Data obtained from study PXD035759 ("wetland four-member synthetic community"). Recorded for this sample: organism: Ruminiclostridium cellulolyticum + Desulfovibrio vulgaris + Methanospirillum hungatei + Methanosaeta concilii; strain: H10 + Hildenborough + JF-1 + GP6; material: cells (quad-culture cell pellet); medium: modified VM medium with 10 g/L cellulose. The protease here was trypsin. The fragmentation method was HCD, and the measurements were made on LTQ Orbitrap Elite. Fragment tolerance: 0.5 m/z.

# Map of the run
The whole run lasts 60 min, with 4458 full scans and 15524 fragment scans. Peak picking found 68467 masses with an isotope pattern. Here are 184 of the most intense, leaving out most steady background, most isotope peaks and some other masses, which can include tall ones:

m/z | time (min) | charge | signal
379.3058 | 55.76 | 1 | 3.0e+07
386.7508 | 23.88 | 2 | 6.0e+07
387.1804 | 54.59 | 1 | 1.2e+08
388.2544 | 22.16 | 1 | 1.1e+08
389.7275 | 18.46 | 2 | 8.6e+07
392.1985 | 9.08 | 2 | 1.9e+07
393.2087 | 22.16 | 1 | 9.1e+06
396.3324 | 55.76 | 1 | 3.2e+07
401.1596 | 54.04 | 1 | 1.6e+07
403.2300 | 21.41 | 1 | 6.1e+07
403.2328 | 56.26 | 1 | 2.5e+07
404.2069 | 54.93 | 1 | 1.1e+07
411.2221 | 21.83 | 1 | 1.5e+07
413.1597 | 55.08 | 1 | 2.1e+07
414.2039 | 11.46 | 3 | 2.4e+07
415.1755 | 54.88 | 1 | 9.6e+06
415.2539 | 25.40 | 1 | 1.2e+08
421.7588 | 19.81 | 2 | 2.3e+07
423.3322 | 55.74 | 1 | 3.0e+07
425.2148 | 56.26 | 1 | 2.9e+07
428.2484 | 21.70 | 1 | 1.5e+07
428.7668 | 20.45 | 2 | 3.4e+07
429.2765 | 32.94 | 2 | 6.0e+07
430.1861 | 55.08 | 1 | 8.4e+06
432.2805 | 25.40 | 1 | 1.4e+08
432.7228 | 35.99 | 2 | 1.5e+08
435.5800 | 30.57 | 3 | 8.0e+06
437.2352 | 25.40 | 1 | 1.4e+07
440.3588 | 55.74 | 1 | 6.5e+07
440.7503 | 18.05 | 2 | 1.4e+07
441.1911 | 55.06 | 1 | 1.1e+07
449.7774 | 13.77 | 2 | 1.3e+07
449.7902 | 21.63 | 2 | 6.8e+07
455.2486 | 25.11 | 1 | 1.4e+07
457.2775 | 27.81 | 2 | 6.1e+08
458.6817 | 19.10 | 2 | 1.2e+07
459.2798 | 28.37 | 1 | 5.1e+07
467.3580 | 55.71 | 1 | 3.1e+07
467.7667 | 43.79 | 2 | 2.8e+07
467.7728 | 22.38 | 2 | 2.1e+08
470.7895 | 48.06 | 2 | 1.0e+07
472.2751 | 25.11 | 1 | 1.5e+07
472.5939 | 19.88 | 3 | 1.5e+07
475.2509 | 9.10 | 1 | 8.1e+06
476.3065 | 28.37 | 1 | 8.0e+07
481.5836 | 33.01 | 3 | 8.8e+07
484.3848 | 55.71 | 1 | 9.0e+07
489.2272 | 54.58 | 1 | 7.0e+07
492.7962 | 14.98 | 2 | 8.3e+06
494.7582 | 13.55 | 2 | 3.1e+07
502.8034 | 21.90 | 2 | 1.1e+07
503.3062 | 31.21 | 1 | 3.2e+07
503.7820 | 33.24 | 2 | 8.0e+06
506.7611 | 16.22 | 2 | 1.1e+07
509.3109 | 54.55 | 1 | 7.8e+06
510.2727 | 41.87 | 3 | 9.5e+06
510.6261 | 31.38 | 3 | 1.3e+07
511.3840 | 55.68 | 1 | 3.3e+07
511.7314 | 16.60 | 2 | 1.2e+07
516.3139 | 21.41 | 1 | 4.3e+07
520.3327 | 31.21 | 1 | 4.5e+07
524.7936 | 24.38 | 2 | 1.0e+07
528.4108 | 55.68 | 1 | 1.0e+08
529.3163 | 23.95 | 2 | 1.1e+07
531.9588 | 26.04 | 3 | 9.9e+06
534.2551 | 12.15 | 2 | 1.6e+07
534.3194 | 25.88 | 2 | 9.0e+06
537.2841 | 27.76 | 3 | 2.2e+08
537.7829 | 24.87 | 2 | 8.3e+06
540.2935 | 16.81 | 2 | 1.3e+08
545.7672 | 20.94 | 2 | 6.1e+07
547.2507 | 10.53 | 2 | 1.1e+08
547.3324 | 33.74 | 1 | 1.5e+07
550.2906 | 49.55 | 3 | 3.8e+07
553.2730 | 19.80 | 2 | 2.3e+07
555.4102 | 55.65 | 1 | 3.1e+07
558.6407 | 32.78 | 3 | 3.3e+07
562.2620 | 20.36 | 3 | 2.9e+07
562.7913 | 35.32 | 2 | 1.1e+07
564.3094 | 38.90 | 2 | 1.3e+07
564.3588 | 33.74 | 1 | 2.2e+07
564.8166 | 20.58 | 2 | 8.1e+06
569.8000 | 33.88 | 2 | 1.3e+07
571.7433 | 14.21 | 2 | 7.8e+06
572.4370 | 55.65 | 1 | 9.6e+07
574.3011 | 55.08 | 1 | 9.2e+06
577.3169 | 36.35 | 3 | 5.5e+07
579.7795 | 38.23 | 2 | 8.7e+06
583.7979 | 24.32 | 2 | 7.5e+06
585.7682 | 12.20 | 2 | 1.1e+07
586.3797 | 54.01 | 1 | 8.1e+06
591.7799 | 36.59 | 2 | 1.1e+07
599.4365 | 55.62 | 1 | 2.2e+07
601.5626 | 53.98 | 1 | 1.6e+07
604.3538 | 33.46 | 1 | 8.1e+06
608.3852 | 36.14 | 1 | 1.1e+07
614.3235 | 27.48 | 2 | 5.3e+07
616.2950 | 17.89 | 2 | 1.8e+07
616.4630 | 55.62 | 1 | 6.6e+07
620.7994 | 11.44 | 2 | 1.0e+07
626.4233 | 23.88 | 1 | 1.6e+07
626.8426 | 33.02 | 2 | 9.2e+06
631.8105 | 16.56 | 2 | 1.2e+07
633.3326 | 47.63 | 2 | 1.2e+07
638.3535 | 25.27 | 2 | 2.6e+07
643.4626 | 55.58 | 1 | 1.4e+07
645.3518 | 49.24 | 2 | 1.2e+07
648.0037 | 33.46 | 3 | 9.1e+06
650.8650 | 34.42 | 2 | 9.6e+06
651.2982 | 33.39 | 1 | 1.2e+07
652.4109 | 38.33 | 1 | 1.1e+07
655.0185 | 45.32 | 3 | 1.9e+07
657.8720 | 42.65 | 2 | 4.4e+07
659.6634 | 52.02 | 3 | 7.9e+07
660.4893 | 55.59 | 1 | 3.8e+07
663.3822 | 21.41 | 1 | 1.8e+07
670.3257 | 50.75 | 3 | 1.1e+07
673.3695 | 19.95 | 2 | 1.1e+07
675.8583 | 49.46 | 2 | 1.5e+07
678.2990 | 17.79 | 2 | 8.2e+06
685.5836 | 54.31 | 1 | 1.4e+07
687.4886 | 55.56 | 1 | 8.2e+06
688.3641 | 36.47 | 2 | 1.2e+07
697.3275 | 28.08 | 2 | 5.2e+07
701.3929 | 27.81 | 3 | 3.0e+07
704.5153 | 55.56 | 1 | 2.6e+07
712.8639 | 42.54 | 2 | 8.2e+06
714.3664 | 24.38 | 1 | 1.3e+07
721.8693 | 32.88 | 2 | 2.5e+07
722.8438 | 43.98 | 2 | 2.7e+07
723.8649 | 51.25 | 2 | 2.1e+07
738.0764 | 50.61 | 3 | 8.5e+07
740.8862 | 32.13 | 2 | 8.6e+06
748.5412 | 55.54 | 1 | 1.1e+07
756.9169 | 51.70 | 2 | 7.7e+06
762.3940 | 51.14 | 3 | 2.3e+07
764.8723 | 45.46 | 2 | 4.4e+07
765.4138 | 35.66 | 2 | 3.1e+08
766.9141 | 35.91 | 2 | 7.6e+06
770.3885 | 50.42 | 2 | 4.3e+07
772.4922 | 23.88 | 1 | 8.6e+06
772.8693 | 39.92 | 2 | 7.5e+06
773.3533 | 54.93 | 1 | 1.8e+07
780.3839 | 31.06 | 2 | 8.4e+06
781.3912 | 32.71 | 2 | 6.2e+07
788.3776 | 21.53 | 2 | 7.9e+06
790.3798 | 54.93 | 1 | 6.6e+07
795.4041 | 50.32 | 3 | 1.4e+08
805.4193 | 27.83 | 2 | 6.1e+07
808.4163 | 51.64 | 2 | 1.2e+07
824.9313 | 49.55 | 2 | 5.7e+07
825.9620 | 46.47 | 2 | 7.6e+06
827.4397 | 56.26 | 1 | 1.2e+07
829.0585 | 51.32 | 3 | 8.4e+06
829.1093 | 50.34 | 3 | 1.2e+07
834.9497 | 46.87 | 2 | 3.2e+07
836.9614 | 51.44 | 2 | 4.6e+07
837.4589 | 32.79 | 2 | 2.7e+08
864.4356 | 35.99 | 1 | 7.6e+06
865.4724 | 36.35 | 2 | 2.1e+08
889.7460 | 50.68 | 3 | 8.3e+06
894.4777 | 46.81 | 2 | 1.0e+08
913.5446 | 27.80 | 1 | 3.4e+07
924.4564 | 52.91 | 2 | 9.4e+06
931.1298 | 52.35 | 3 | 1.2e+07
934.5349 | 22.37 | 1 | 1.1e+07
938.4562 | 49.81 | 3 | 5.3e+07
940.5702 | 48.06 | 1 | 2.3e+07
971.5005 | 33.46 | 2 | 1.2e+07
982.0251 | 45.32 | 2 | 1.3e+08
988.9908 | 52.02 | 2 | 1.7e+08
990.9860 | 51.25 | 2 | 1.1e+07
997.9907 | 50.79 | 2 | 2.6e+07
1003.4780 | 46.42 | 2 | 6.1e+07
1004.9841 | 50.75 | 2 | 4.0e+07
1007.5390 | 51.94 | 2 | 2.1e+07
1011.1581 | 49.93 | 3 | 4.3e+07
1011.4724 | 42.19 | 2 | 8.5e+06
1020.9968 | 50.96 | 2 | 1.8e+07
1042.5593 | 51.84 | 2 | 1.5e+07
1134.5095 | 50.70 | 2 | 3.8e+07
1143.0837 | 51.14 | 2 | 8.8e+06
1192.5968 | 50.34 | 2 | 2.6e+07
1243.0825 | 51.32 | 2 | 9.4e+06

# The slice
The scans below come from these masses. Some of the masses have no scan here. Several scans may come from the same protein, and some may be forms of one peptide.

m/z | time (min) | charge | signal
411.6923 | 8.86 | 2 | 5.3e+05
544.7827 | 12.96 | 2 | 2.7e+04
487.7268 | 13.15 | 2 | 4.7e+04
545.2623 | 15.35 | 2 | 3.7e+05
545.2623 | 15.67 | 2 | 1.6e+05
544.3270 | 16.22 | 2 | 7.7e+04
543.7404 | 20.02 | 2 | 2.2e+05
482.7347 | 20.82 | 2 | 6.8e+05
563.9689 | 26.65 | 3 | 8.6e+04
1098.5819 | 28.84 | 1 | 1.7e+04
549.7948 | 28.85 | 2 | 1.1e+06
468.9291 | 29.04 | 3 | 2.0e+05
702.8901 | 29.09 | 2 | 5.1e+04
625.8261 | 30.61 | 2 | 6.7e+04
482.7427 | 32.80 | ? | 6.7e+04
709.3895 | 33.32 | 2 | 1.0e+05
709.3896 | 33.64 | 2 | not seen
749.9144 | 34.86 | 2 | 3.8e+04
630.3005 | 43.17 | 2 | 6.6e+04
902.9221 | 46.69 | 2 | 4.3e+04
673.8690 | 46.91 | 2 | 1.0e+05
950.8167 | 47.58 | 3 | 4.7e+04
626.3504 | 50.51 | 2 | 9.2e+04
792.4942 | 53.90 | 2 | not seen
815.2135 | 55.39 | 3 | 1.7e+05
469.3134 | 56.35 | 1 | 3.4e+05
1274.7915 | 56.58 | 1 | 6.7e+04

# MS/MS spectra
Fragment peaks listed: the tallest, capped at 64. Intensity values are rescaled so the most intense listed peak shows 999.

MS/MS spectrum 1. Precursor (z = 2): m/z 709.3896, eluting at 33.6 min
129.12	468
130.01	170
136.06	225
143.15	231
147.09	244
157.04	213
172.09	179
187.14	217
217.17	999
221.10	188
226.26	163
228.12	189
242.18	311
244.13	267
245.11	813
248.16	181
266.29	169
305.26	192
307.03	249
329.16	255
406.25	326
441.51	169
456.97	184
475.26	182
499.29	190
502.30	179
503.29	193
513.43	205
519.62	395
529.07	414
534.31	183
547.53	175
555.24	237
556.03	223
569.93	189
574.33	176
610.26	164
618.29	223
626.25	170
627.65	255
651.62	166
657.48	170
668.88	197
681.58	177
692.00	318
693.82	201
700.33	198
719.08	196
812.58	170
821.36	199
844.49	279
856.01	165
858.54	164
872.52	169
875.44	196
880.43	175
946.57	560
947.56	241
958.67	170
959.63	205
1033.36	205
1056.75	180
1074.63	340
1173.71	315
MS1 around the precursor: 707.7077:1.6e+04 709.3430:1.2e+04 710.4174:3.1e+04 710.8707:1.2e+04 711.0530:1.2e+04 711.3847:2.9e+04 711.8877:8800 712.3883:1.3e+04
Top candidate: MIVQAEQVITGTK
How sure: 99%
Source protein: Uncharacterized protein (Ccel_2531, B8I694)
Peak identities:
m/z 147.09: y1 +K
m/z 248.16: y2 +T
m/z 305.26: y3 +G
m/z 406.25: y4 +T
m/z 618.29: y6 +VI
m/z 875.44: y8 +EQ
m/z 946.57: y9 +A
m/z 1074.63: y10 +Q
m/z 1173.71: y11 +V
m/z 245.11: b2 +MI
m/z 129.12: y1-H2O
m/z 502.30: y5-NH3
m/z 217.17: a2
m/z 700.33: prec-H2O++
m/z 947.56: y9 isotope

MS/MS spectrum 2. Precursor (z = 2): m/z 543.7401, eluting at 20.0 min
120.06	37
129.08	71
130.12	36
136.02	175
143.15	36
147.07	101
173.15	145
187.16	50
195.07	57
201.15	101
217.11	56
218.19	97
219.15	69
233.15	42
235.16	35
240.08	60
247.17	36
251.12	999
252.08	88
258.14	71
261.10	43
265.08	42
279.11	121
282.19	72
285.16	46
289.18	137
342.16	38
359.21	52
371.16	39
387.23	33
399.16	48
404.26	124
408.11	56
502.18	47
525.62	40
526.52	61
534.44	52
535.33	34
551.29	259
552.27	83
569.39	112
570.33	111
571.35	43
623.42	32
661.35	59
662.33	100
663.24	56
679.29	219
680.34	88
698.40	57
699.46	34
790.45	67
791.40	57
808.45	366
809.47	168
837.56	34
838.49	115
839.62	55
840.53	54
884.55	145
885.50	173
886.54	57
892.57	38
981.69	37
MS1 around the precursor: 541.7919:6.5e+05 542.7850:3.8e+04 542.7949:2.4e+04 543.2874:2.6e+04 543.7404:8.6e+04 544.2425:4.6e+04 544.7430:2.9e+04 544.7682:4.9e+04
Top candidate: DYEQFDAAK
How sure: 99%
Source protein: Hydrogenase expression/formation protein HypD (Ccel_0464, B8I6F4)
Peak identities:
m/z 147.07: y1 +K
m/z 218.19: y2 +A
m/z 289.18: y3 +A
m/z 404.26: y4 +D
m/z 551.29: y5 +F
m/z 679.29: y6 +Q
m/z 808.45: y7 +E
m/z 279.11: b2 +DY
m/z 408.11: b3 +E
m/z 129.08: y1-H2O
m/z 201.15: y2-NH3
m/z 387.23: y4-NH3
m/z 661.35: y6-H2O
m/z 662.33: y6-NH3
m/z 790.45: y7-H2O
m/z 261.10: b2-H2O
m/z 251.12: a2
m/z 120.06: imm F
m/z 136.02: imm Y
m/z 552.27: y5 isotope
m/z 663.24: y6-NH3 isotope
m/z 680.34: y6 isotope
m/z 809.47: y7 isotope

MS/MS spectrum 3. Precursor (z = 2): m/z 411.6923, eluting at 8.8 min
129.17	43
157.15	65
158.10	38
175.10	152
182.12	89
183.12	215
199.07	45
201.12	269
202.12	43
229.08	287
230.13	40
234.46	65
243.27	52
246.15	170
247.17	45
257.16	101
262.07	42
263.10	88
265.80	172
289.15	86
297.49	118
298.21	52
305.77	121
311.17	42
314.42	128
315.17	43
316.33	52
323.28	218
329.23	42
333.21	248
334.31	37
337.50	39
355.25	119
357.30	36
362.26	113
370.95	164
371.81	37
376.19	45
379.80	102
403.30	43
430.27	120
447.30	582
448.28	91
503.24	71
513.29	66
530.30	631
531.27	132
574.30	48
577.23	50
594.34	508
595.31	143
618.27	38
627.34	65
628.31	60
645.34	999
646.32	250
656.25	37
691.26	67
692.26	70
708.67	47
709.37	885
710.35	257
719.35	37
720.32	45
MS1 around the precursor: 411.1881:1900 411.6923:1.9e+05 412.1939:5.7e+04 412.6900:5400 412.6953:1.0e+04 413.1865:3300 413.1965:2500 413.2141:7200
Top candidate: LDM[+15.9949]NSAR
How sure: 99%
Source protein: Phage shock protein A, PspA (Ccel_0025, B8I3T6)
Peak identities:
m/z 175.10: y1 +R
m/z 246.15: y2 +A
m/z 333.21: y3 +S
m/z 447.30: y4 +N
m/z 594.34: y5 +M[+15.9949]
m/z 709.37: y6 +D
m/z 355.25: y6++
m/z 229.08: b2 +LD
m/z 376.19: b3 +M[+15.9949]
m/z 157.15: y1-H2O
m/z 315.17: y3-H2O
m/z 430.27: y4-NH3
m/z 691.26: y6-H2O
m/z 692.26: y6-NH3
m/z 201.12: a2
m/z 448.28: y4 isotope
m/z 595.31: y5 isotope
m/z 710.35: y6 isotope

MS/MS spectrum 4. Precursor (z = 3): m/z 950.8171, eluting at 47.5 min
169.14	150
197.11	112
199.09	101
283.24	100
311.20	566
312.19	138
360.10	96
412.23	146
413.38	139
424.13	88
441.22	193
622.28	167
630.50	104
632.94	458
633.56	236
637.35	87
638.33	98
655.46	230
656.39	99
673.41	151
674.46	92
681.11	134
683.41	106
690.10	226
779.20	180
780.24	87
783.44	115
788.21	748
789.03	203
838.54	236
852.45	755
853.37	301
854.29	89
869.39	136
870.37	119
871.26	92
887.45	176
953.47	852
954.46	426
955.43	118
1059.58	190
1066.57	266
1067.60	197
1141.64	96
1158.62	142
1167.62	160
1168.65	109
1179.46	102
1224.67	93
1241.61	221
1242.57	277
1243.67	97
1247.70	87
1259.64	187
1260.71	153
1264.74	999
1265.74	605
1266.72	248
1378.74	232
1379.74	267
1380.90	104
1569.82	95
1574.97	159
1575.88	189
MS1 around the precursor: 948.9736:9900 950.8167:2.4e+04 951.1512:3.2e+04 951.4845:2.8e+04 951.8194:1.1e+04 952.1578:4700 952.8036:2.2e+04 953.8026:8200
Top candidate: unknown

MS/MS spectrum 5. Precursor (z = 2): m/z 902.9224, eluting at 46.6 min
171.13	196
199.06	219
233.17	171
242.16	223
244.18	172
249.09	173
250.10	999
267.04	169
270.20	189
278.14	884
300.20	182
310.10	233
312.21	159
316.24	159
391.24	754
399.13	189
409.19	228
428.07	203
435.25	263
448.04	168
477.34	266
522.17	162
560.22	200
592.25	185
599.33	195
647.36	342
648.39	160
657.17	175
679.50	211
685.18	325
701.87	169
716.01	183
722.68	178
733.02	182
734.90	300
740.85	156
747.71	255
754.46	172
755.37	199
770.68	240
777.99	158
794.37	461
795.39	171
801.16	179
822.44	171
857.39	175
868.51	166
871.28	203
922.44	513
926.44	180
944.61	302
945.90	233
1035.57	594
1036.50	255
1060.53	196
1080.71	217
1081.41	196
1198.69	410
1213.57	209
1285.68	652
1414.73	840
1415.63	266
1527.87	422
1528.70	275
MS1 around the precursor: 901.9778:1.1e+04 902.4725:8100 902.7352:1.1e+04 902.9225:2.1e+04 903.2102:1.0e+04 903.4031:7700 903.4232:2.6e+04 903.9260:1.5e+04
Top candidate: NYIESYLQFSNDSPK
How sure: 99%
Source protein: CRISPR-associated endonuclease Cas9 (cas9, B8I085)
Peak identities:
m/z 244.18: y2 +PK
m/z 560.22: y5 +NDS
m/z 647.36: y6 +S
m/z 794.37: y7 +F
m/z 922.44: y8 +Q
m/z 1035.57: y9 +L
m/z 1198.69: y10 +Y
m/z 1285.68: y11 +S
m/z 1414.73: y12 +E
m/z 1527.87: y13 +I
m/z 278.14: b2 +NY
m/z 391.24: b3 +I
m/z 250.10: a2
m/z 648.39: y6 isotope
m/z 795.39: y7 isotope
m/z 1036.50: y9 isotope
m/z 1415.63: y12 isotope
m/z 1528.70: y13 isotope

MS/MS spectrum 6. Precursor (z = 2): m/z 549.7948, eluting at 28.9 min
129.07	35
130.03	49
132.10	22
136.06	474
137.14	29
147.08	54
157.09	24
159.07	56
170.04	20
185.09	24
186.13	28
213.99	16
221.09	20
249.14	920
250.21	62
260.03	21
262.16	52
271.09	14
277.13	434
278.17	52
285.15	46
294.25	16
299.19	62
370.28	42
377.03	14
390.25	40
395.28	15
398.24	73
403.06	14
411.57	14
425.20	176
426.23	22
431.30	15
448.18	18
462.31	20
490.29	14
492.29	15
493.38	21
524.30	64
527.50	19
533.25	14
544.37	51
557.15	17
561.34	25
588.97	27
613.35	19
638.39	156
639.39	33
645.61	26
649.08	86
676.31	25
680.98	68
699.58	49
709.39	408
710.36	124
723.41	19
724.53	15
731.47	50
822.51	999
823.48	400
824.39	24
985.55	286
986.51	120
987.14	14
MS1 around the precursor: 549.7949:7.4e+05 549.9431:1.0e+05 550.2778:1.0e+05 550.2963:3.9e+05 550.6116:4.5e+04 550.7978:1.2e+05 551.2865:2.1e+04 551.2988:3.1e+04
Top candidate: IYLANVYDK
How sure: 99%
Source protein: ATP-grasp domain-containing protein (Ccel_3257, B8I0Z0)
Peak identities:
m/z 147.08: y1 +K
m/z 262.16: y2 +D
m/z 425.20: y3 +Y
m/z 524.30: y4 +V
m/z 638.39: y5 +N
m/z 709.39: y6 +A
m/z 822.51: y7 +L
m/z 985.55: y8 +Y
m/z 493.38: y8++
m/z 277.13: b2 +IY
m/z 390.25: b3 +L
m/z 129.07: y1-H2O
m/z 130.03: y1-NH3
m/z 249.14: a2
m/z 136.06: imm Y
m/z 426.23: y3 isotope
m/z 639.39: y5 isotope
m/z 710.36: y6 isotope
m/z 823.48: y7 isotope
m/z 986.51: y8 isotope

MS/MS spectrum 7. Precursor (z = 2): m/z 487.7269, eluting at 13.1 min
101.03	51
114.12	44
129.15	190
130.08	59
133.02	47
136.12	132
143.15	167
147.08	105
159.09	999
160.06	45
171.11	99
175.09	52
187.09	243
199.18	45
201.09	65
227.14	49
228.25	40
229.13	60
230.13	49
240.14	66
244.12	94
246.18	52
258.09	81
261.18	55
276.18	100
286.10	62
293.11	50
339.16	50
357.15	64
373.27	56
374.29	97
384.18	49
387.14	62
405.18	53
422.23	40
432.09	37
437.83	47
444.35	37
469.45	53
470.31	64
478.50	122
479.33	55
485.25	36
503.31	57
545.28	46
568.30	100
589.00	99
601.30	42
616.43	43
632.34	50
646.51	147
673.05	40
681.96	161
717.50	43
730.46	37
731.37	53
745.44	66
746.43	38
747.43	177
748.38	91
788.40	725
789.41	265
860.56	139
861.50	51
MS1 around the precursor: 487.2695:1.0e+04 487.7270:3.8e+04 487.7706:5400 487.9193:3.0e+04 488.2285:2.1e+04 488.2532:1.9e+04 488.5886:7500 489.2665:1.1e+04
Top candidate: SVGYYEEK
How sure: 99%
Source protein: 5'-Nucleotidase domain protein (Ccel_2519, B8I682)
Peak identities:
m/z 147.08: y1 +K
m/z 276.18: y2 +E
m/z 405.18: y3 +E
m/z 568.30: y4 +Y
m/z 731.37: y5 +Y
m/z 788.40: y6 +G
m/z 187.09: b2 +SV
m/z 244.12: b3 +G
m/z 129.15: y1-H2O
m/z 258.09: y2-H2O
m/z 159.09: a2
m/z 136.12: imm Y
m/z 789.41: y6 isotope

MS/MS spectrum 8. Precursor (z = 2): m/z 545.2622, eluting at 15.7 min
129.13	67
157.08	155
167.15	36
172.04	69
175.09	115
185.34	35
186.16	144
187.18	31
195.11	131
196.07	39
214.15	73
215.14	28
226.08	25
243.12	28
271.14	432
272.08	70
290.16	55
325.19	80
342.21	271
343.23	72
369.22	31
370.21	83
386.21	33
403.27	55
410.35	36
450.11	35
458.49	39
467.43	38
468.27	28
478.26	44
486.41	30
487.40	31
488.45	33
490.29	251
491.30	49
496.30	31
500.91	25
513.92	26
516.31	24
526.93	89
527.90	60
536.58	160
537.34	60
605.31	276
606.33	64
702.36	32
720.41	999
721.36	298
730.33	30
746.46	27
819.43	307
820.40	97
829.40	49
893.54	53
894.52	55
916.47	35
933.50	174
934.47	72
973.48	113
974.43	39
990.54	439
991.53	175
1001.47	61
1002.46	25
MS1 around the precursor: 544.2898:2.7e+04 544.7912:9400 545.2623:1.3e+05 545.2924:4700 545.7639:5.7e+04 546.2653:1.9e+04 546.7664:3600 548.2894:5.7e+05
Top candidate: VGNVN[+0.9840]DSLDR
How sure: 99%
Source protein: Phage shock protein A, PspA (Ccel_0025, B8I3T6)
Peak identities:
m/z 175.09: y1 +R
m/z 290.16: y2 +D
m/z 403.27: y3 +L
m/z 490.29: y4 +S
m/z 605.31: y5 +D
m/z 720.41: y6 +N[+0.9840]
m/z 819.43: y7 +V
m/z 410.35: y7++
m/z 933.50: y8 +N
m/z 990.54: y9 +G
m/z 157.08: b2 +VG
m/z 271.14: b3 +N
m/z 370.21: b4 +V
m/z 386.21: y3-NH3
m/z 702.36: y6-H2O
m/z 916.47: y8-NH3
m/z 973.48: y9-NH3
m/z 129.13: a2
m/z 243.12: a3
m/z 342.21: a4
m/z 536.58: prec-H2O++
m/z 491.30: y4 isotope
m/z 606.33: y5 isotope
m/z 721.36: y6 isotope
m/z 820.40: y7 isotope
m/z 934.47: y8 isotope
m/z 974.43: y9-NH3 isotope
m/z 991.53: y9 isotope

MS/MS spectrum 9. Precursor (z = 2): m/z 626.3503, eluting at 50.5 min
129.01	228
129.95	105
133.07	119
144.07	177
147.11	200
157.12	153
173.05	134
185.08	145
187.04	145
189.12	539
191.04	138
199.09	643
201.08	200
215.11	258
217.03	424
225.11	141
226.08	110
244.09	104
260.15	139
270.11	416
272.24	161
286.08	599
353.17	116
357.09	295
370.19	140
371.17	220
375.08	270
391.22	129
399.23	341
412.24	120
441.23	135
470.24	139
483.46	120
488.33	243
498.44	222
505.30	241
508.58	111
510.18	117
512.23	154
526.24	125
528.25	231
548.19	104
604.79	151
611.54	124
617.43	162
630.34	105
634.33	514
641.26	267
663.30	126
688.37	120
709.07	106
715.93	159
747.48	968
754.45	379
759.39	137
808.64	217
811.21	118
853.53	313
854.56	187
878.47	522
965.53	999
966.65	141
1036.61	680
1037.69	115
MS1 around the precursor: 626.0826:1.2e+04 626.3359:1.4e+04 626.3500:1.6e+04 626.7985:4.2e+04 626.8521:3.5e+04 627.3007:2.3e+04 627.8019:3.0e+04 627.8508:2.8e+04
Top candidate: VDAIVLISHLGD
How sure: 99%
Source protein: 5'-Nucleotidase domain protein (Ccel_2519, B8I682)
Peak identities:
m/z 191.04: y2 +GD
m/z 441.23: y4 +HL
m/z 528.25: y5 +S
m/z 641.26: y6 +I
m/z 754.45: y7 +L
m/z 853.53: y8 +V
m/z 215.11: b2 +VD
m/z 286.08: b3 +A
m/z 399.23: b4 +I
m/z 498.44: b5 +V
m/z 173.05: y2-H2O
m/z 187.04: a2
m/z 371.17: a4
m/z 470.24: a5
m/z 617.43: prec-H2O++
m/z 854.56: y8 isotope

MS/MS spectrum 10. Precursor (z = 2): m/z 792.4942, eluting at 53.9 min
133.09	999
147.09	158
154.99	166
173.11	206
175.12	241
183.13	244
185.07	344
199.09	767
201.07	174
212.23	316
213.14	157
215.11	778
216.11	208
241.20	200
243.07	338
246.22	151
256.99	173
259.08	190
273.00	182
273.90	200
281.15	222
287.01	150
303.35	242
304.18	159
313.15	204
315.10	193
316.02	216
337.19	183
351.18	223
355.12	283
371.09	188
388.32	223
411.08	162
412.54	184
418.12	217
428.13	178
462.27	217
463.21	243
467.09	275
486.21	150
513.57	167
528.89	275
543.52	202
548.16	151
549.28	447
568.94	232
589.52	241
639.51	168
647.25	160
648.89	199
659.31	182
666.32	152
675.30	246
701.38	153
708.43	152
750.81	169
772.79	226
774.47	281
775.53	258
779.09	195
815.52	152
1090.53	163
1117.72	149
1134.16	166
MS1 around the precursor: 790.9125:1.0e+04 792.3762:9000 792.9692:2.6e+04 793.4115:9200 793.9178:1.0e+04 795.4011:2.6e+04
Top candidate: unidentified

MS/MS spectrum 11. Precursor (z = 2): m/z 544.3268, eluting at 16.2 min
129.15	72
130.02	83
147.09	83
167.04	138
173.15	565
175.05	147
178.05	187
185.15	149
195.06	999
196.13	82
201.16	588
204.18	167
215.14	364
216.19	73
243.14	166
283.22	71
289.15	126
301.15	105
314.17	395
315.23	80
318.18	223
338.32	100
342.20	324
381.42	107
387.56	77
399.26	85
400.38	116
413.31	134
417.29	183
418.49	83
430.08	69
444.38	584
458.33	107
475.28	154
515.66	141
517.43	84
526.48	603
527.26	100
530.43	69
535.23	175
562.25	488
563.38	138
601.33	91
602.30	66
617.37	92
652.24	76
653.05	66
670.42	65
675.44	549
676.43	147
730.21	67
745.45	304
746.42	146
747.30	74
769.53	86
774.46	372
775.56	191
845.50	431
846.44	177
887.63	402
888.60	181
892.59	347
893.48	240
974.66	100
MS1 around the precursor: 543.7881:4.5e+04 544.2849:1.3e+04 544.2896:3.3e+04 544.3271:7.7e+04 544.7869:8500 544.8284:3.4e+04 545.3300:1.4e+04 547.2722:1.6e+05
Top candidate: AEIVISRTAK
How sure: 99%
Source protein: Magnesium-chelatase subunit ChlD (chlD, F4BXH8, Methanothrix soehngenii)
Peak identities:
m/z 147.09: y1 +K
m/z 475.28: y4 +RTA
m/z 562.25: y5 +S
m/z 675.44: y6 +I
m/z 338.32: y6++
m/z 774.46: y7 +V
m/z 887.63: y8 +I
m/z 444.38: y8++
m/z 201.16: b2 +AE
m/z 314.17: b3 +I
m/z 413.31: b4 +V
m/z 526.48: b5 +I
m/z 769.53: b7 +SR
m/z 129.15: y1-H2O
m/z 458.33: y4-NH3
m/z 173.15: a2
m/z 535.23: prec-H2O++
m/z 563.38: y5 isotope
m/z 676.43: y6 isotope
m/z 775.56: y7 isotope
m/z 888.60: y8 isotope

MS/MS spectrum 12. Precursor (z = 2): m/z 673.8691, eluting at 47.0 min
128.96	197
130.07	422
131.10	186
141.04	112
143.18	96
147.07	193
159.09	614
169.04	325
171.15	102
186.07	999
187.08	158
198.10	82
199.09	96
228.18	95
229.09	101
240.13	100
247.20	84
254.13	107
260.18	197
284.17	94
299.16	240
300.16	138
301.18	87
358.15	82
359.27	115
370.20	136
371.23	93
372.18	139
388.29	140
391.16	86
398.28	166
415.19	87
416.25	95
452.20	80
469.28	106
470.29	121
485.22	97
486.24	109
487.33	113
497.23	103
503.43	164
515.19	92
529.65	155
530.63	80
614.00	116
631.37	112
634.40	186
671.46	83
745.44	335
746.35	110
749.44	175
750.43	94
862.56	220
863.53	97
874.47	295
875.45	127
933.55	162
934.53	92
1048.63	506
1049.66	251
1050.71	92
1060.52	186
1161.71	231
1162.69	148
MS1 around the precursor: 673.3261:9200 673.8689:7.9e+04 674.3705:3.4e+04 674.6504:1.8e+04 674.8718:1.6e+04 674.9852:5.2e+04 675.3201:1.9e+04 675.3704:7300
Top candidate: GQIDALDFQVLK
How sure: 99%
Source protein: Beta-xylanase (Ccel_1230, B8I0L1)
Peak identities:
m/z 147.07: y1 +K
m/z 260.18: y2 +L
m/z 359.27: y3 +V
m/z 487.33: y4 +Q
m/z 634.40: y5 +F
m/z 749.44: y6 +D
m/z 862.56: y7 +L
m/z 933.55: y8 +A
m/z 1048.63: y9 +D
m/z 1161.71: y10 +I
m/z 186.07: b2 +GQ
m/z 299.16: b3 +I
m/z 485.22: b5 +DA
m/z 130.07: y1-NH3
m/z 469.28: y4-H2O
m/z 470.29: y4-NH3
m/z 169.04: b2-NH3
m/z 750.43: y6 isotope
m/z 863.53: y7 isotope
m/z 934.53: y8 isotope
m/z 1049.66: y9 isotope
m/z 1162.69: y10 isotope

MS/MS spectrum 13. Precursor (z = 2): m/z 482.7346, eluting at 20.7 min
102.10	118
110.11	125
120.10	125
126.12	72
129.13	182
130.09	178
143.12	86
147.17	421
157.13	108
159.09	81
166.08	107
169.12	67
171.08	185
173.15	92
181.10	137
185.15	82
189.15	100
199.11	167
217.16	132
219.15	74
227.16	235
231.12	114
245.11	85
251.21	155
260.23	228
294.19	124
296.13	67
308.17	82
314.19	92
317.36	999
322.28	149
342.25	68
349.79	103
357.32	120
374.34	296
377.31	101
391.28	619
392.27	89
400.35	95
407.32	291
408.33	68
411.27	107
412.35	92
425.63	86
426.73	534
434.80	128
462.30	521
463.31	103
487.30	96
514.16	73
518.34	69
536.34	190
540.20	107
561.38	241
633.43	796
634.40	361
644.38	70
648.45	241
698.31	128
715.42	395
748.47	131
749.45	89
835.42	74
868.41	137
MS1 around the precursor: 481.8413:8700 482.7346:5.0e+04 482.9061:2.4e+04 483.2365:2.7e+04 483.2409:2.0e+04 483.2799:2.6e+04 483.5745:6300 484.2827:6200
Top candidate: ESDPEFLK
How sure: 99%
Source protein: ATP-grasp domain-containing protein (Ccel_3257, B8I0Z0)
Peak identities:
m/z 147.17: y1 +K
m/z 260.23: y2 +L
m/z 407.32: y3 +F
m/z 536.34: y4 +E
m/z 633.43: y5 +P
m/z 317.36: y5++
m/z 748.47: y6 +D
m/z 835.42: y7 +S
m/z 217.16: b2 +ES
m/z 129.13: y1-H2O
m/z 518.34: y4-H2O
m/z 199.11: b2-H2O
m/z 314.19: b3-H2O
m/z 411.27: b4-H2O
m/z 540.20: b5-H2O
m/z 102.10: a1
m/z 189.15: a2
m/z 120.10: imm F
m/z 408.33: y3 isotope
m/z 634.40: y5 isotope

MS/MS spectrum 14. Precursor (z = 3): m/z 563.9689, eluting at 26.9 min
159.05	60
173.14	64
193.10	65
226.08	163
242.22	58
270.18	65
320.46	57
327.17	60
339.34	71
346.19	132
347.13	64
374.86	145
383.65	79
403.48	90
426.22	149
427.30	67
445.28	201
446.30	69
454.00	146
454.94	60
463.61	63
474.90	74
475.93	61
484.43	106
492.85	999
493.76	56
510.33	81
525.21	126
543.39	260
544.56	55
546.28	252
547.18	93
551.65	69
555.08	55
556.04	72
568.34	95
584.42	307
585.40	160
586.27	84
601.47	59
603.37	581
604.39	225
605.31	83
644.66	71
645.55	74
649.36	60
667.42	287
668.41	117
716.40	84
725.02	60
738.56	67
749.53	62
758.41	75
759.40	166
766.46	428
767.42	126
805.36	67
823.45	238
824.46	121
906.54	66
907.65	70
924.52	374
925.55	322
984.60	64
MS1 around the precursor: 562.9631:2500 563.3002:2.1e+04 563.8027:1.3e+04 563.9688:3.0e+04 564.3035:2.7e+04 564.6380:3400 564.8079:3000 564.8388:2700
Top candidate: KLPGDGVVTGYGTVNGR
How sure: 99%
Source protein: Carboxyl transferase (Ccel_1738, B8I2U6)
Peak identities:
m/z 346.19: y3 +NGR
m/z 445.28: y4 +V
m/z 546.28: y5 +T
m/z 603.37: y6 +G
m/z 766.46: y7 +Y
m/z 823.45: y8 +G
m/z 725.02: y15++
m/z 242.22: b2 +KL
m/z 339.34: b3 +P
m/z 568.34: b6 +GDG
m/z 667.42: b7 +V
m/z 758.41: b16++
m/z 403.48: y8-H2O++
m/z 649.36: b7-H2O
m/z 454.00: b10-H2O++ or y9-H2O++
m/z 924.52: y9 or b10
m/z 446.30: y4 isotope
m/z 547.18: y5 isotope
m/z 604.39: y6 isotope
m/z 668.41: b7 isotope
m/z 767.42: y7 isotope
m/z 824.46: y8 isotope

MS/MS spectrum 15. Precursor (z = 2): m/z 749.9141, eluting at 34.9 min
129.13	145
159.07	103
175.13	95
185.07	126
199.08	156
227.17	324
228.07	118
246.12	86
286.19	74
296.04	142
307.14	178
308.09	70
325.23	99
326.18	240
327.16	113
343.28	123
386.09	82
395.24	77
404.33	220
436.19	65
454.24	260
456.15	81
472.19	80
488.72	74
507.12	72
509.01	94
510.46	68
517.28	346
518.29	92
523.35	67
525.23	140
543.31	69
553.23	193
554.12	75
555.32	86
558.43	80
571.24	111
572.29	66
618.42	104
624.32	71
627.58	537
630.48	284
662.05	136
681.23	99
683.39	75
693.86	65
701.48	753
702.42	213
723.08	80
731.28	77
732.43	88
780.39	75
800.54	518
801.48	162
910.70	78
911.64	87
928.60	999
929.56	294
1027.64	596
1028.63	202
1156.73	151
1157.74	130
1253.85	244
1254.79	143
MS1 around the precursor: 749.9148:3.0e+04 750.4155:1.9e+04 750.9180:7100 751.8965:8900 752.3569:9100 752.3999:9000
Top candidate: TGSPEVQVAILTQR
How sure: 99%
Source protein: Small ribosomal subunit protein uS15 (rpsO, B8I2R6)
Peak identities:
m/z 175.13: y1 +R
m/z 404.33: y3 +TQ
m/z 517.28: y4 +L
m/z 630.48: y5 +I
m/z 701.48: y6 +A
m/z 800.54: y7 +V
m/z 928.60: y8 +Q
m/z 1027.64: y9 +V
m/z 1156.73: y10 +E
m/z 1253.85: y11 +P
m/z 627.58: y11++
m/z 159.07: b2 +TG
m/z 246.12: b3 +S
m/z 343.28: b4 +P
m/z 472.19: b5 +E
m/z 571.24: b6 +V
m/z 286.19: y2-NH3
m/z 683.39: y6-H2O
m/z 910.70: y8-H2O
m/z 911.64: y8-NH3
m/z 618.42: y11-H2O++
m/z 662.05: y12-H2O++
m/z 325.23: b4-H2O
m/z 326.18: b4-NH3
m/z 454.24: b5-H2O
m/z 553.23: b6-H2O
m/z 780.39: b8-H2O
m/z 543.31: a6
m/z 518.29: y4 isotope
m/z 554.12: b6-H2O isotope
m/z 702.42: y6 isotope
m/z 801.48: y7 isotope
m/z 929.56: y8 isotope
m/z 1028.63: y9 isotope
m/z 1157.74: y10 isotope
m/z 1254.79: y11 isotope

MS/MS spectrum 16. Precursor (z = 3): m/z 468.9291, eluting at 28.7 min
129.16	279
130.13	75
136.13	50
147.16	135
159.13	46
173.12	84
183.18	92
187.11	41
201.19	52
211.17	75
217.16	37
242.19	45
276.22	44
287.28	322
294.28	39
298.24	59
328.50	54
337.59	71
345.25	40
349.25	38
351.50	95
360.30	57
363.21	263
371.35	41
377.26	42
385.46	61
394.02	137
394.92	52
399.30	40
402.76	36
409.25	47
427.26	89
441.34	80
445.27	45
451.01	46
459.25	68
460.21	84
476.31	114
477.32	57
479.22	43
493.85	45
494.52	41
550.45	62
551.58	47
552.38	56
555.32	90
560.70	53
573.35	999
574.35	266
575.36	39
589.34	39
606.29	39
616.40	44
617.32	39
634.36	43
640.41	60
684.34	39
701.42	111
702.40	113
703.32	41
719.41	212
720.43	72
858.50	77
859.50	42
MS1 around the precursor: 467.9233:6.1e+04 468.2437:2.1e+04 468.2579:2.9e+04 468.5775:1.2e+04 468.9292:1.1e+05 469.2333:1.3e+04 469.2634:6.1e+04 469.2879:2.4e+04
Top candidate: IKEFNSLPLSEK
How sure: 99%
Source protein: Uncharacterized protein (Ccel_1170, B8I027)
Peak identities:
m/z 147.16: y1 +K
m/z 276.22: y2 +E
m/z 363.21: y3 +S
m/z 476.31: y4 +L
m/z 573.35: y5 +P
m/z 287.28: y5++
m/z 242.19: b2 +IK
m/z 371.35: b3 +E
m/z 719.41: b6 +FNS
m/z 360.30: b6++
m/z 129.16: y1-H2O
m/z 345.25: y3-H2O
m/z 459.25: y4-NH3
m/z 555.32: y5-H2O
m/z 701.42: b6-H2O
m/z 702.40: b6-NH3
m/z 351.50: b6-H2O++
m/z 574.35: y5 isotope
m/z 703.32: b6-NH3 isotope
m/z 720.43: b6 isotope

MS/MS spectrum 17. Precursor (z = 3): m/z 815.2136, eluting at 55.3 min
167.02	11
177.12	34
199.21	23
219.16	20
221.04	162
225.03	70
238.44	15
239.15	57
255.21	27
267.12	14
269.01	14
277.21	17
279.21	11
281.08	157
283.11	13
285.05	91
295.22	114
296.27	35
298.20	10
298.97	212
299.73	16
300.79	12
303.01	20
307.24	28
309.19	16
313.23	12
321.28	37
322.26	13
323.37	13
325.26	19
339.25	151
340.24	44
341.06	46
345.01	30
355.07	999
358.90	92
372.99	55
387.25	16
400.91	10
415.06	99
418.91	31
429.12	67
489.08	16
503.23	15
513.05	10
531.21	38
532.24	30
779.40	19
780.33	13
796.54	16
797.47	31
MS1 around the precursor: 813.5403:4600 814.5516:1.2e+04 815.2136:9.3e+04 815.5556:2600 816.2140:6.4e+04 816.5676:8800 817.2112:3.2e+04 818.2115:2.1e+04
Top candidate: no peptide assigned

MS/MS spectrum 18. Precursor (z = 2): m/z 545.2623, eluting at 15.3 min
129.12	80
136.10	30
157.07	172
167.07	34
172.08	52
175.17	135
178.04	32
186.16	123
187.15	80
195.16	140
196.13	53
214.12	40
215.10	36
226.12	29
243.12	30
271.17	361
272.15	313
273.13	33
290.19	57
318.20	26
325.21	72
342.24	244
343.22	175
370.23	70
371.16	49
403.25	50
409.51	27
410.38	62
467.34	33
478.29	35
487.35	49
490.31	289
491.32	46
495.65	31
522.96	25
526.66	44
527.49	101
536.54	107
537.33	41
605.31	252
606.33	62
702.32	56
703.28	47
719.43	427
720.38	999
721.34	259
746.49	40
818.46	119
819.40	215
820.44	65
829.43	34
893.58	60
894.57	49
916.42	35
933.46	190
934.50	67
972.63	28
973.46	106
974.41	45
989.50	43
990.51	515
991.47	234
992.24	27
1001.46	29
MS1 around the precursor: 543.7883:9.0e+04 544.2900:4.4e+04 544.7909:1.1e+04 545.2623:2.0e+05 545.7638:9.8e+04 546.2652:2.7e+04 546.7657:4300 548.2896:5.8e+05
The same precursor as scan 8 and at about the same time. Shared peaks include that scan's y2, y3, y4, y5, y6, y7, y8 and y9.
Top candidate: VGNVN[+0.9840]DSLDR
How sure: 90%
Source protein: Phage shock protein A, PspA (Ccel_0025, B8I3T6)
Peak identities:
m/z 175.17: y1 +R
m/z 290.19: y2 +D
m/z 403.25: y3 +L
m/z 490.31: y4 +S
m/z 605.31: y5 +D
m/z 720.38: y6 +N[+0.9840]
m/z 819.40: y7 +V
m/z 933.46: y8 +N
m/z 990.51: y9 +G
m/z 157.07: b2 +VG
m/z 271.17: b3 +N
m/z 370.23: b4 +V
m/z 702.32: y6-H2O
m/z 916.42: y8-NH3
m/z 973.46: y9-NH3
m/z 129.12: a2
m/z 243.12: a3
m/z 342.24: a4
m/z 536.54: prec-H2O++
m/z 491.32: y4 isotope
m/z 606.33: y5 isotope
m/z 721.34: y6 isotope
m/z 820.44: y7 isotope
m/z 934.50: y8 isotope
m/z 974.41: y9-NH3 isotope
m/z 991.47: y9 isotope

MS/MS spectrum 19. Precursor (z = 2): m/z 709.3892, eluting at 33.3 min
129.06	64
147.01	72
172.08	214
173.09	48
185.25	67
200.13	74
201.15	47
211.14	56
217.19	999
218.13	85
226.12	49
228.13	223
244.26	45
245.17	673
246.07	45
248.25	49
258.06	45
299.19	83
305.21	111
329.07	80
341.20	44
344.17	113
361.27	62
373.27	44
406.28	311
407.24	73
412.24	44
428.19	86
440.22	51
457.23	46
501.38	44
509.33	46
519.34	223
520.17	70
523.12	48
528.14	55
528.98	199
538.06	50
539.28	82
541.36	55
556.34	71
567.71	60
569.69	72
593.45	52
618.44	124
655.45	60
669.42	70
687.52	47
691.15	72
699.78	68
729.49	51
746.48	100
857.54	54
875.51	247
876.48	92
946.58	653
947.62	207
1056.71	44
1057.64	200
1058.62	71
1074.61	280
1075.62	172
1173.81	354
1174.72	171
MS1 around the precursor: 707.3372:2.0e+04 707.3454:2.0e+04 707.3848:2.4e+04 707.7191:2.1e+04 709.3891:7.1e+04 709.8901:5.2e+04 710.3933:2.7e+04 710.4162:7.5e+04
Same precursor as scan 1 and at about the same time. Recurring here: that scan's y2, y3, y4, y6, y8, y9, y10 and y11.
Top candidate: MIVQAEQVITGTK
How sure: 99%
Source protein: Uncharacterized protein (Ccel_2531, B8I694)
Peak identities:
m/z 147.01: y1 +K
m/z 248.25: y2 +T
m/z 305.21: y3 +G
m/z 406.28: y4 +T
m/z 519.34: y5 +I
m/z 618.44: y6 +V
m/z 746.48: y7 +Q
m/z 875.51: y8 +E
m/z 946.58: y9 +A
m/z 1074.61: y10 +Q
m/z 1173.81: y11 +V
m/z 245.17: b2 +MI
m/z 344.17: b3 +V
m/z 129.06: y1-H2O
m/z 501.38: y5-H2O
m/z 729.49: y7-NH3
m/z 857.54: y8-H2O
m/z 1057.64: y10-NH3
m/z 528.98: y10-H2O++
m/z 228.13: b2-NH3
m/z 655.45: b6-NH3
m/z 217.19: a2
m/z 407.24: y4 isotope
m/z 520.17: y5 isotope
m/z 876.48: y8 isotope
m/z 947.62: y9 isotope
m/z 1058.62: y10-NH3 isotope
m/z 1075.62: y10 isotope
m/z 1174.72: y11 isotope

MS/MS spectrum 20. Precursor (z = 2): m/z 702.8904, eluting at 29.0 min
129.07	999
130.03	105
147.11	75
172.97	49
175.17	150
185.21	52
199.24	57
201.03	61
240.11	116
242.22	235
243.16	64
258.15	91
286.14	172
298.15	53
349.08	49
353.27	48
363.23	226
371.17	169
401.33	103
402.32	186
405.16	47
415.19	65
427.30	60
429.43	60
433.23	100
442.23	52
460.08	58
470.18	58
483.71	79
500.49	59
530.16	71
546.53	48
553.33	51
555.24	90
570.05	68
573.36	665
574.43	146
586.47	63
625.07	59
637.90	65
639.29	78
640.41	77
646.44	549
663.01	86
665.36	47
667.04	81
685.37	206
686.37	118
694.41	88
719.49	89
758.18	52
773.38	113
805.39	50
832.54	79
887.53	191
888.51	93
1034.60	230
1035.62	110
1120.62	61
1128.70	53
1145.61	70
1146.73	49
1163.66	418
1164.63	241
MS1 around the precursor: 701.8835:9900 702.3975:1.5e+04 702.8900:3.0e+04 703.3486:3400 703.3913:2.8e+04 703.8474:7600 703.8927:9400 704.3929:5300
The same neutral mass as scan 16, in a different charge state and at about the same time. Recurring here: scan 16's b2, b3, b6, y1, y3 and y5.
Top candidate: IKEFNSLPLSEK
How sure: 99%
Source protein: Uncharacterized protein (Ccel_1170, B8I027)
Peak identities:
m/z 147.11: y1 +K
m/z 363.23: y3 +SE
m/z 573.36: y5 +PL
m/z 773.38: y7 +SL
m/z 887.53: y8 +N
m/z 1034.60: y9 +F
m/z 1163.66: y10 +E
m/z 646.44: y11++ +K
m/z 242.22: b2 +IK
m/z 371.17: b3 +E
m/z 719.49: b6 +FNS
m/z 832.54: b7 +L
m/z 129.07: y1-H2O
m/z 258.15: y2-H2O
m/z 1145.61: y10-H2O
m/z 353.27: b3-H2O
m/z 574.43: y5 isotope
m/z 888.51: y8 isotope
m/z 1035.62: y9 isotope
m/z 1146.73: y10-H2O isotope
m/z 1164.63: y10 isotope

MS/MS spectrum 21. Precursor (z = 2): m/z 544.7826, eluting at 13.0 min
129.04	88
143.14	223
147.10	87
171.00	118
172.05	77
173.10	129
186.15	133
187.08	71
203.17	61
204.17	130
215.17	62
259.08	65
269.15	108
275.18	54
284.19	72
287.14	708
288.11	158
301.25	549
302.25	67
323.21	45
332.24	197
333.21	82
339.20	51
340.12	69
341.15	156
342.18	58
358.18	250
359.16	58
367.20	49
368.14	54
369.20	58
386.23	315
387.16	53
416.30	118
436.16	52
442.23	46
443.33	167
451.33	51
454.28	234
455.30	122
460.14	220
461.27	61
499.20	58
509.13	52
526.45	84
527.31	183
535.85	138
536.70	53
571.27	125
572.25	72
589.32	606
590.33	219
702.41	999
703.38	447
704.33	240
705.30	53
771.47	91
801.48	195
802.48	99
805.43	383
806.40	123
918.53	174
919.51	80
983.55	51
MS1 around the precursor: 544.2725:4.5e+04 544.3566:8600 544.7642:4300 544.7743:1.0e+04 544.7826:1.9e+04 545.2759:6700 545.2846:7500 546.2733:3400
Top candidate: GIITNEEGQK
How sure: 99%
Source protein: Uncharacterized protein (Ccel_1170, B8I027)
Peak identities:
m/z 147.10: y1 +K
m/z 275.18: y2 +Q
m/z 332.24: y3 +G
m/z 461.27: y4 +E
m/z 590.33: y5 +E
m/z 704.33: y6 +N
m/z 805.43: y7 +T
m/z 918.53: y8 +I
m/z 284.19: b3 +GII
m/z 499.20: b5 +TN
m/z 443.33: y4-H2O
m/z 367.20: b4-H2O
m/z 143.14: a2
m/z 535.85: prec-H2O++
m/z 705.30: y6 isotope
m/z 806.40: y7 isotope
m/z 919.51: y8 isotope

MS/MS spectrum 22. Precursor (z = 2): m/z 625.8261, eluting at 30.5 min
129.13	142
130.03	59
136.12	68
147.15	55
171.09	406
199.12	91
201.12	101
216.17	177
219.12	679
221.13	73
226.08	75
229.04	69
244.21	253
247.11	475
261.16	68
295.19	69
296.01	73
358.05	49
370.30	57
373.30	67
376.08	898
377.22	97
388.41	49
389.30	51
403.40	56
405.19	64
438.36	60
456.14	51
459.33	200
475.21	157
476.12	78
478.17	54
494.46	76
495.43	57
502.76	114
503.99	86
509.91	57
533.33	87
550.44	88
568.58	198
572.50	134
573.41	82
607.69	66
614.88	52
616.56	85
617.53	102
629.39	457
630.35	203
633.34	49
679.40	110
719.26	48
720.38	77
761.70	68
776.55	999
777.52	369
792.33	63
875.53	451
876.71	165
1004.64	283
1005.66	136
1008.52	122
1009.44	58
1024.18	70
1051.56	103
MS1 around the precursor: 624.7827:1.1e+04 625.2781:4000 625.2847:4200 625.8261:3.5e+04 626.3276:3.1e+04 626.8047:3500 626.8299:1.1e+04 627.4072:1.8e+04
Top candidate: DMEVFGISKPK
How sure: 99%
Source protein: ATP-grasp domain-containing protein (Ccel_3257, B8I0Z0)
Peak identities:
m/z 147.15: y1 +K
m/z 244.21: y2 +P
m/z 459.33: y4 +SK
m/z 572.50: y5 +I
m/z 629.39: y6 +G
m/z 776.55: y7 +F
m/z 875.53: y8 +V
m/z 438.36: y8++
m/z 1004.64: y9 +E
m/z 502.76: y9++
m/z 568.58: y10++ +M
m/z 247.11: b2 +DM
m/z 376.08: b3 +E
m/z 475.21: b4 +V
m/z 679.40: b6 +FG
m/z 792.33: b7 +I
m/z 129.13: y1-H2O
m/z 229.04: b2-H2O
m/z 358.05: b3-H2O
m/z 219.12: a2
m/z 377.22: b3 isotope
m/z 630.35: y6 isotope
m/z 777.52: y7 isotope
m/z 876.71: y8 isotope
m/z 1005.66: y9 isotope

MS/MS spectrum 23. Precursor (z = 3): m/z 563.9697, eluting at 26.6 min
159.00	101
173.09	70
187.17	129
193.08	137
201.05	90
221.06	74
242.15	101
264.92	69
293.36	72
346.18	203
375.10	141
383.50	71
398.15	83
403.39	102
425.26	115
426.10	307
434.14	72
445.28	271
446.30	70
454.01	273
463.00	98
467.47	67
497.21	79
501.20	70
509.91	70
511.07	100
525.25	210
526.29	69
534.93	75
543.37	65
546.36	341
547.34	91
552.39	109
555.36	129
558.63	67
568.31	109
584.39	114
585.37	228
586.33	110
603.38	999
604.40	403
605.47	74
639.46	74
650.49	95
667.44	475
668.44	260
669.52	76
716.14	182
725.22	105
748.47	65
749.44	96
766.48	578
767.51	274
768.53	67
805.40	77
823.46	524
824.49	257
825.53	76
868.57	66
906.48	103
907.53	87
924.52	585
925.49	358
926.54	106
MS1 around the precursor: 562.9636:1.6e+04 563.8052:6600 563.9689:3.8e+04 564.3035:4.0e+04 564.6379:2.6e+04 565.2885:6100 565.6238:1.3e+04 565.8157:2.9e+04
Same precursor as scan 14 and at about the same time. Shared peaks include scan 14's b7, y3, y4, y5, y6, y7, y8 and y15++.
Top candidate: KLPGDGVVTGYGTVNGR
How sure: 99%
Source protein: Carboxyl transferase (Ccel_1738, B8I2U6)
Peak identities:
m/z 346.18: y3 +NGR
m/z 445.28: y4 +V
m/z 546.36: y5 +T
m/z 603.38: y6 +G
m/z 766.48: y7 +Y
m/z 823.46: y8 +G
m/z 725.22: y15++
m/z 242.15: b2 +KL
m/z 568.31: b6
m/z 667.44: b7 +V
m/z 585.37: y6-H2O
m/z 805.40: y8-H2O
m/z 403.39: y8-H2O++
m/z 650.49: b7-NH3
m/z 425.26: b9-H2O++
m/z 454.01: b10-H2O++ or y9-H2O++
m/z 463.00: b10++ or y9++
m/z 906.48: y9-H2O or b10-H2O
m/z 924.52: y9 or b10
m/z 446.30: y4 isotope
m/z 547.34: y5 isotope
m/z 604.40: y6 isotope
m/z 668.44: b7 isotope
m/z 767.51: y7 isotope
m/z 824.49: y8 isotope

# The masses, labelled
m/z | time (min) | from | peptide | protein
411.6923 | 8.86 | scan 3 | LDM[+15.9949]NSAR | Phage shock protein A, PspA (B8I3T6)
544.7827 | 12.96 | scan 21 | GIITNEEGQK | Uncharacterized protein (B8I027)
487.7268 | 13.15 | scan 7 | SVGYYEEK | 5'-Nucleotidase domain protein (B8I682)
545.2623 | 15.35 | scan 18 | VGNVN[+0.9840]DSLDR | Phage shock protein A, PspA (B8I3T6)
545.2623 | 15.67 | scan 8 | VGNVN[+0.9840]DSLDR | Phage shock protein A, PspA (B8I3T6)
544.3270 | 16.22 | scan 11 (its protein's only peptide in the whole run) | AEIVISRTAK | chlD (rests on one peptide)
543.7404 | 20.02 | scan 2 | DYEQFDAAK | Hydrogenase expression/formation protein HypD (B8I6F4)
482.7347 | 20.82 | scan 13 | ESDPEFLK | ATP-grasp domain-containing protein (B8I0Z0)
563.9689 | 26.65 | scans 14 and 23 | KLPGDGVVTGYGTVNGR | Carboxyl transferase (B8I2U6)
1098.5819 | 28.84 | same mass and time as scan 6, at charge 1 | IYLANVYDK | ATP-grasp domain-containing protein (B8I0Z0)
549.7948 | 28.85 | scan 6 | IYLANVYDK | ATP-grasp domain-containing protein (B8I0Z0)
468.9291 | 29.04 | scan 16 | IKEFNSLPLSEK | Uncharacterized protein (B8I027)
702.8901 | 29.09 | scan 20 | IKEFNSLPLSEK | Uncharacterized protein (B8I027)
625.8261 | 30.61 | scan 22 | DMEVFGISKPK | ATP-grasp domain-containing protein (B8I0Z0)
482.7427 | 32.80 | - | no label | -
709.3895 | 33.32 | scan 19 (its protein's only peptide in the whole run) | MIVQAEQVITGTK | Uncharacterized protein (B8I694) (rests on one peptide)
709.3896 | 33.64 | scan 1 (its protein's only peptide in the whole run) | MIVQAEQVITGTK | Uncharacterized protein (B8I694) (rests on one peptide)
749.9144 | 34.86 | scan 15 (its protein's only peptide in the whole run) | TGSPEVQVAILTQR | rpsO (rests on one peptide)
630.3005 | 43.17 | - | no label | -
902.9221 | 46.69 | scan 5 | NYIESYLQFSNDSPK | cas9
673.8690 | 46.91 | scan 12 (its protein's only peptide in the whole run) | GQIDALDFQVLK | Beta-xylanase (B8I0L1) (rests on one peptide)
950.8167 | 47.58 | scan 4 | no label | -
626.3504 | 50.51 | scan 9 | VDAIVLISHLGD | 5'-Nucleotidase domain protein (B8I682)
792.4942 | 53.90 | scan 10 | no label | -
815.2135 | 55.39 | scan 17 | no label | -
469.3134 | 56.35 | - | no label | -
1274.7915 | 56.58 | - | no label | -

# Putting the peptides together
- Scans 3, 8 and 18: 2 peptides of Phage shock protein A, PspA (Ccel_0025, B8I3T6). These scans cover residues 168-177 and 207-213 of its 243 residues.
- Scans 6, 13 and 22: 3 peptides of ATP-grasp domain-containing protein (Ccel_3257, B8I0Z0). These scans cover residues 64-82 and 410-418 of its 437 residues.
- Scans 7 and 9: 2 peptides of 5'-Nucleotidase domain protein (Ccel_2519, B8I682). These scans cover residues 34-41 and 220-231 of its 523 residues.
- Scans 16, 20 and 21: 2 peptides of Uncharacterized protein (Ccel_1170, B8I027). These scans cover residues 96-107 and 126-135 of its 166 residues.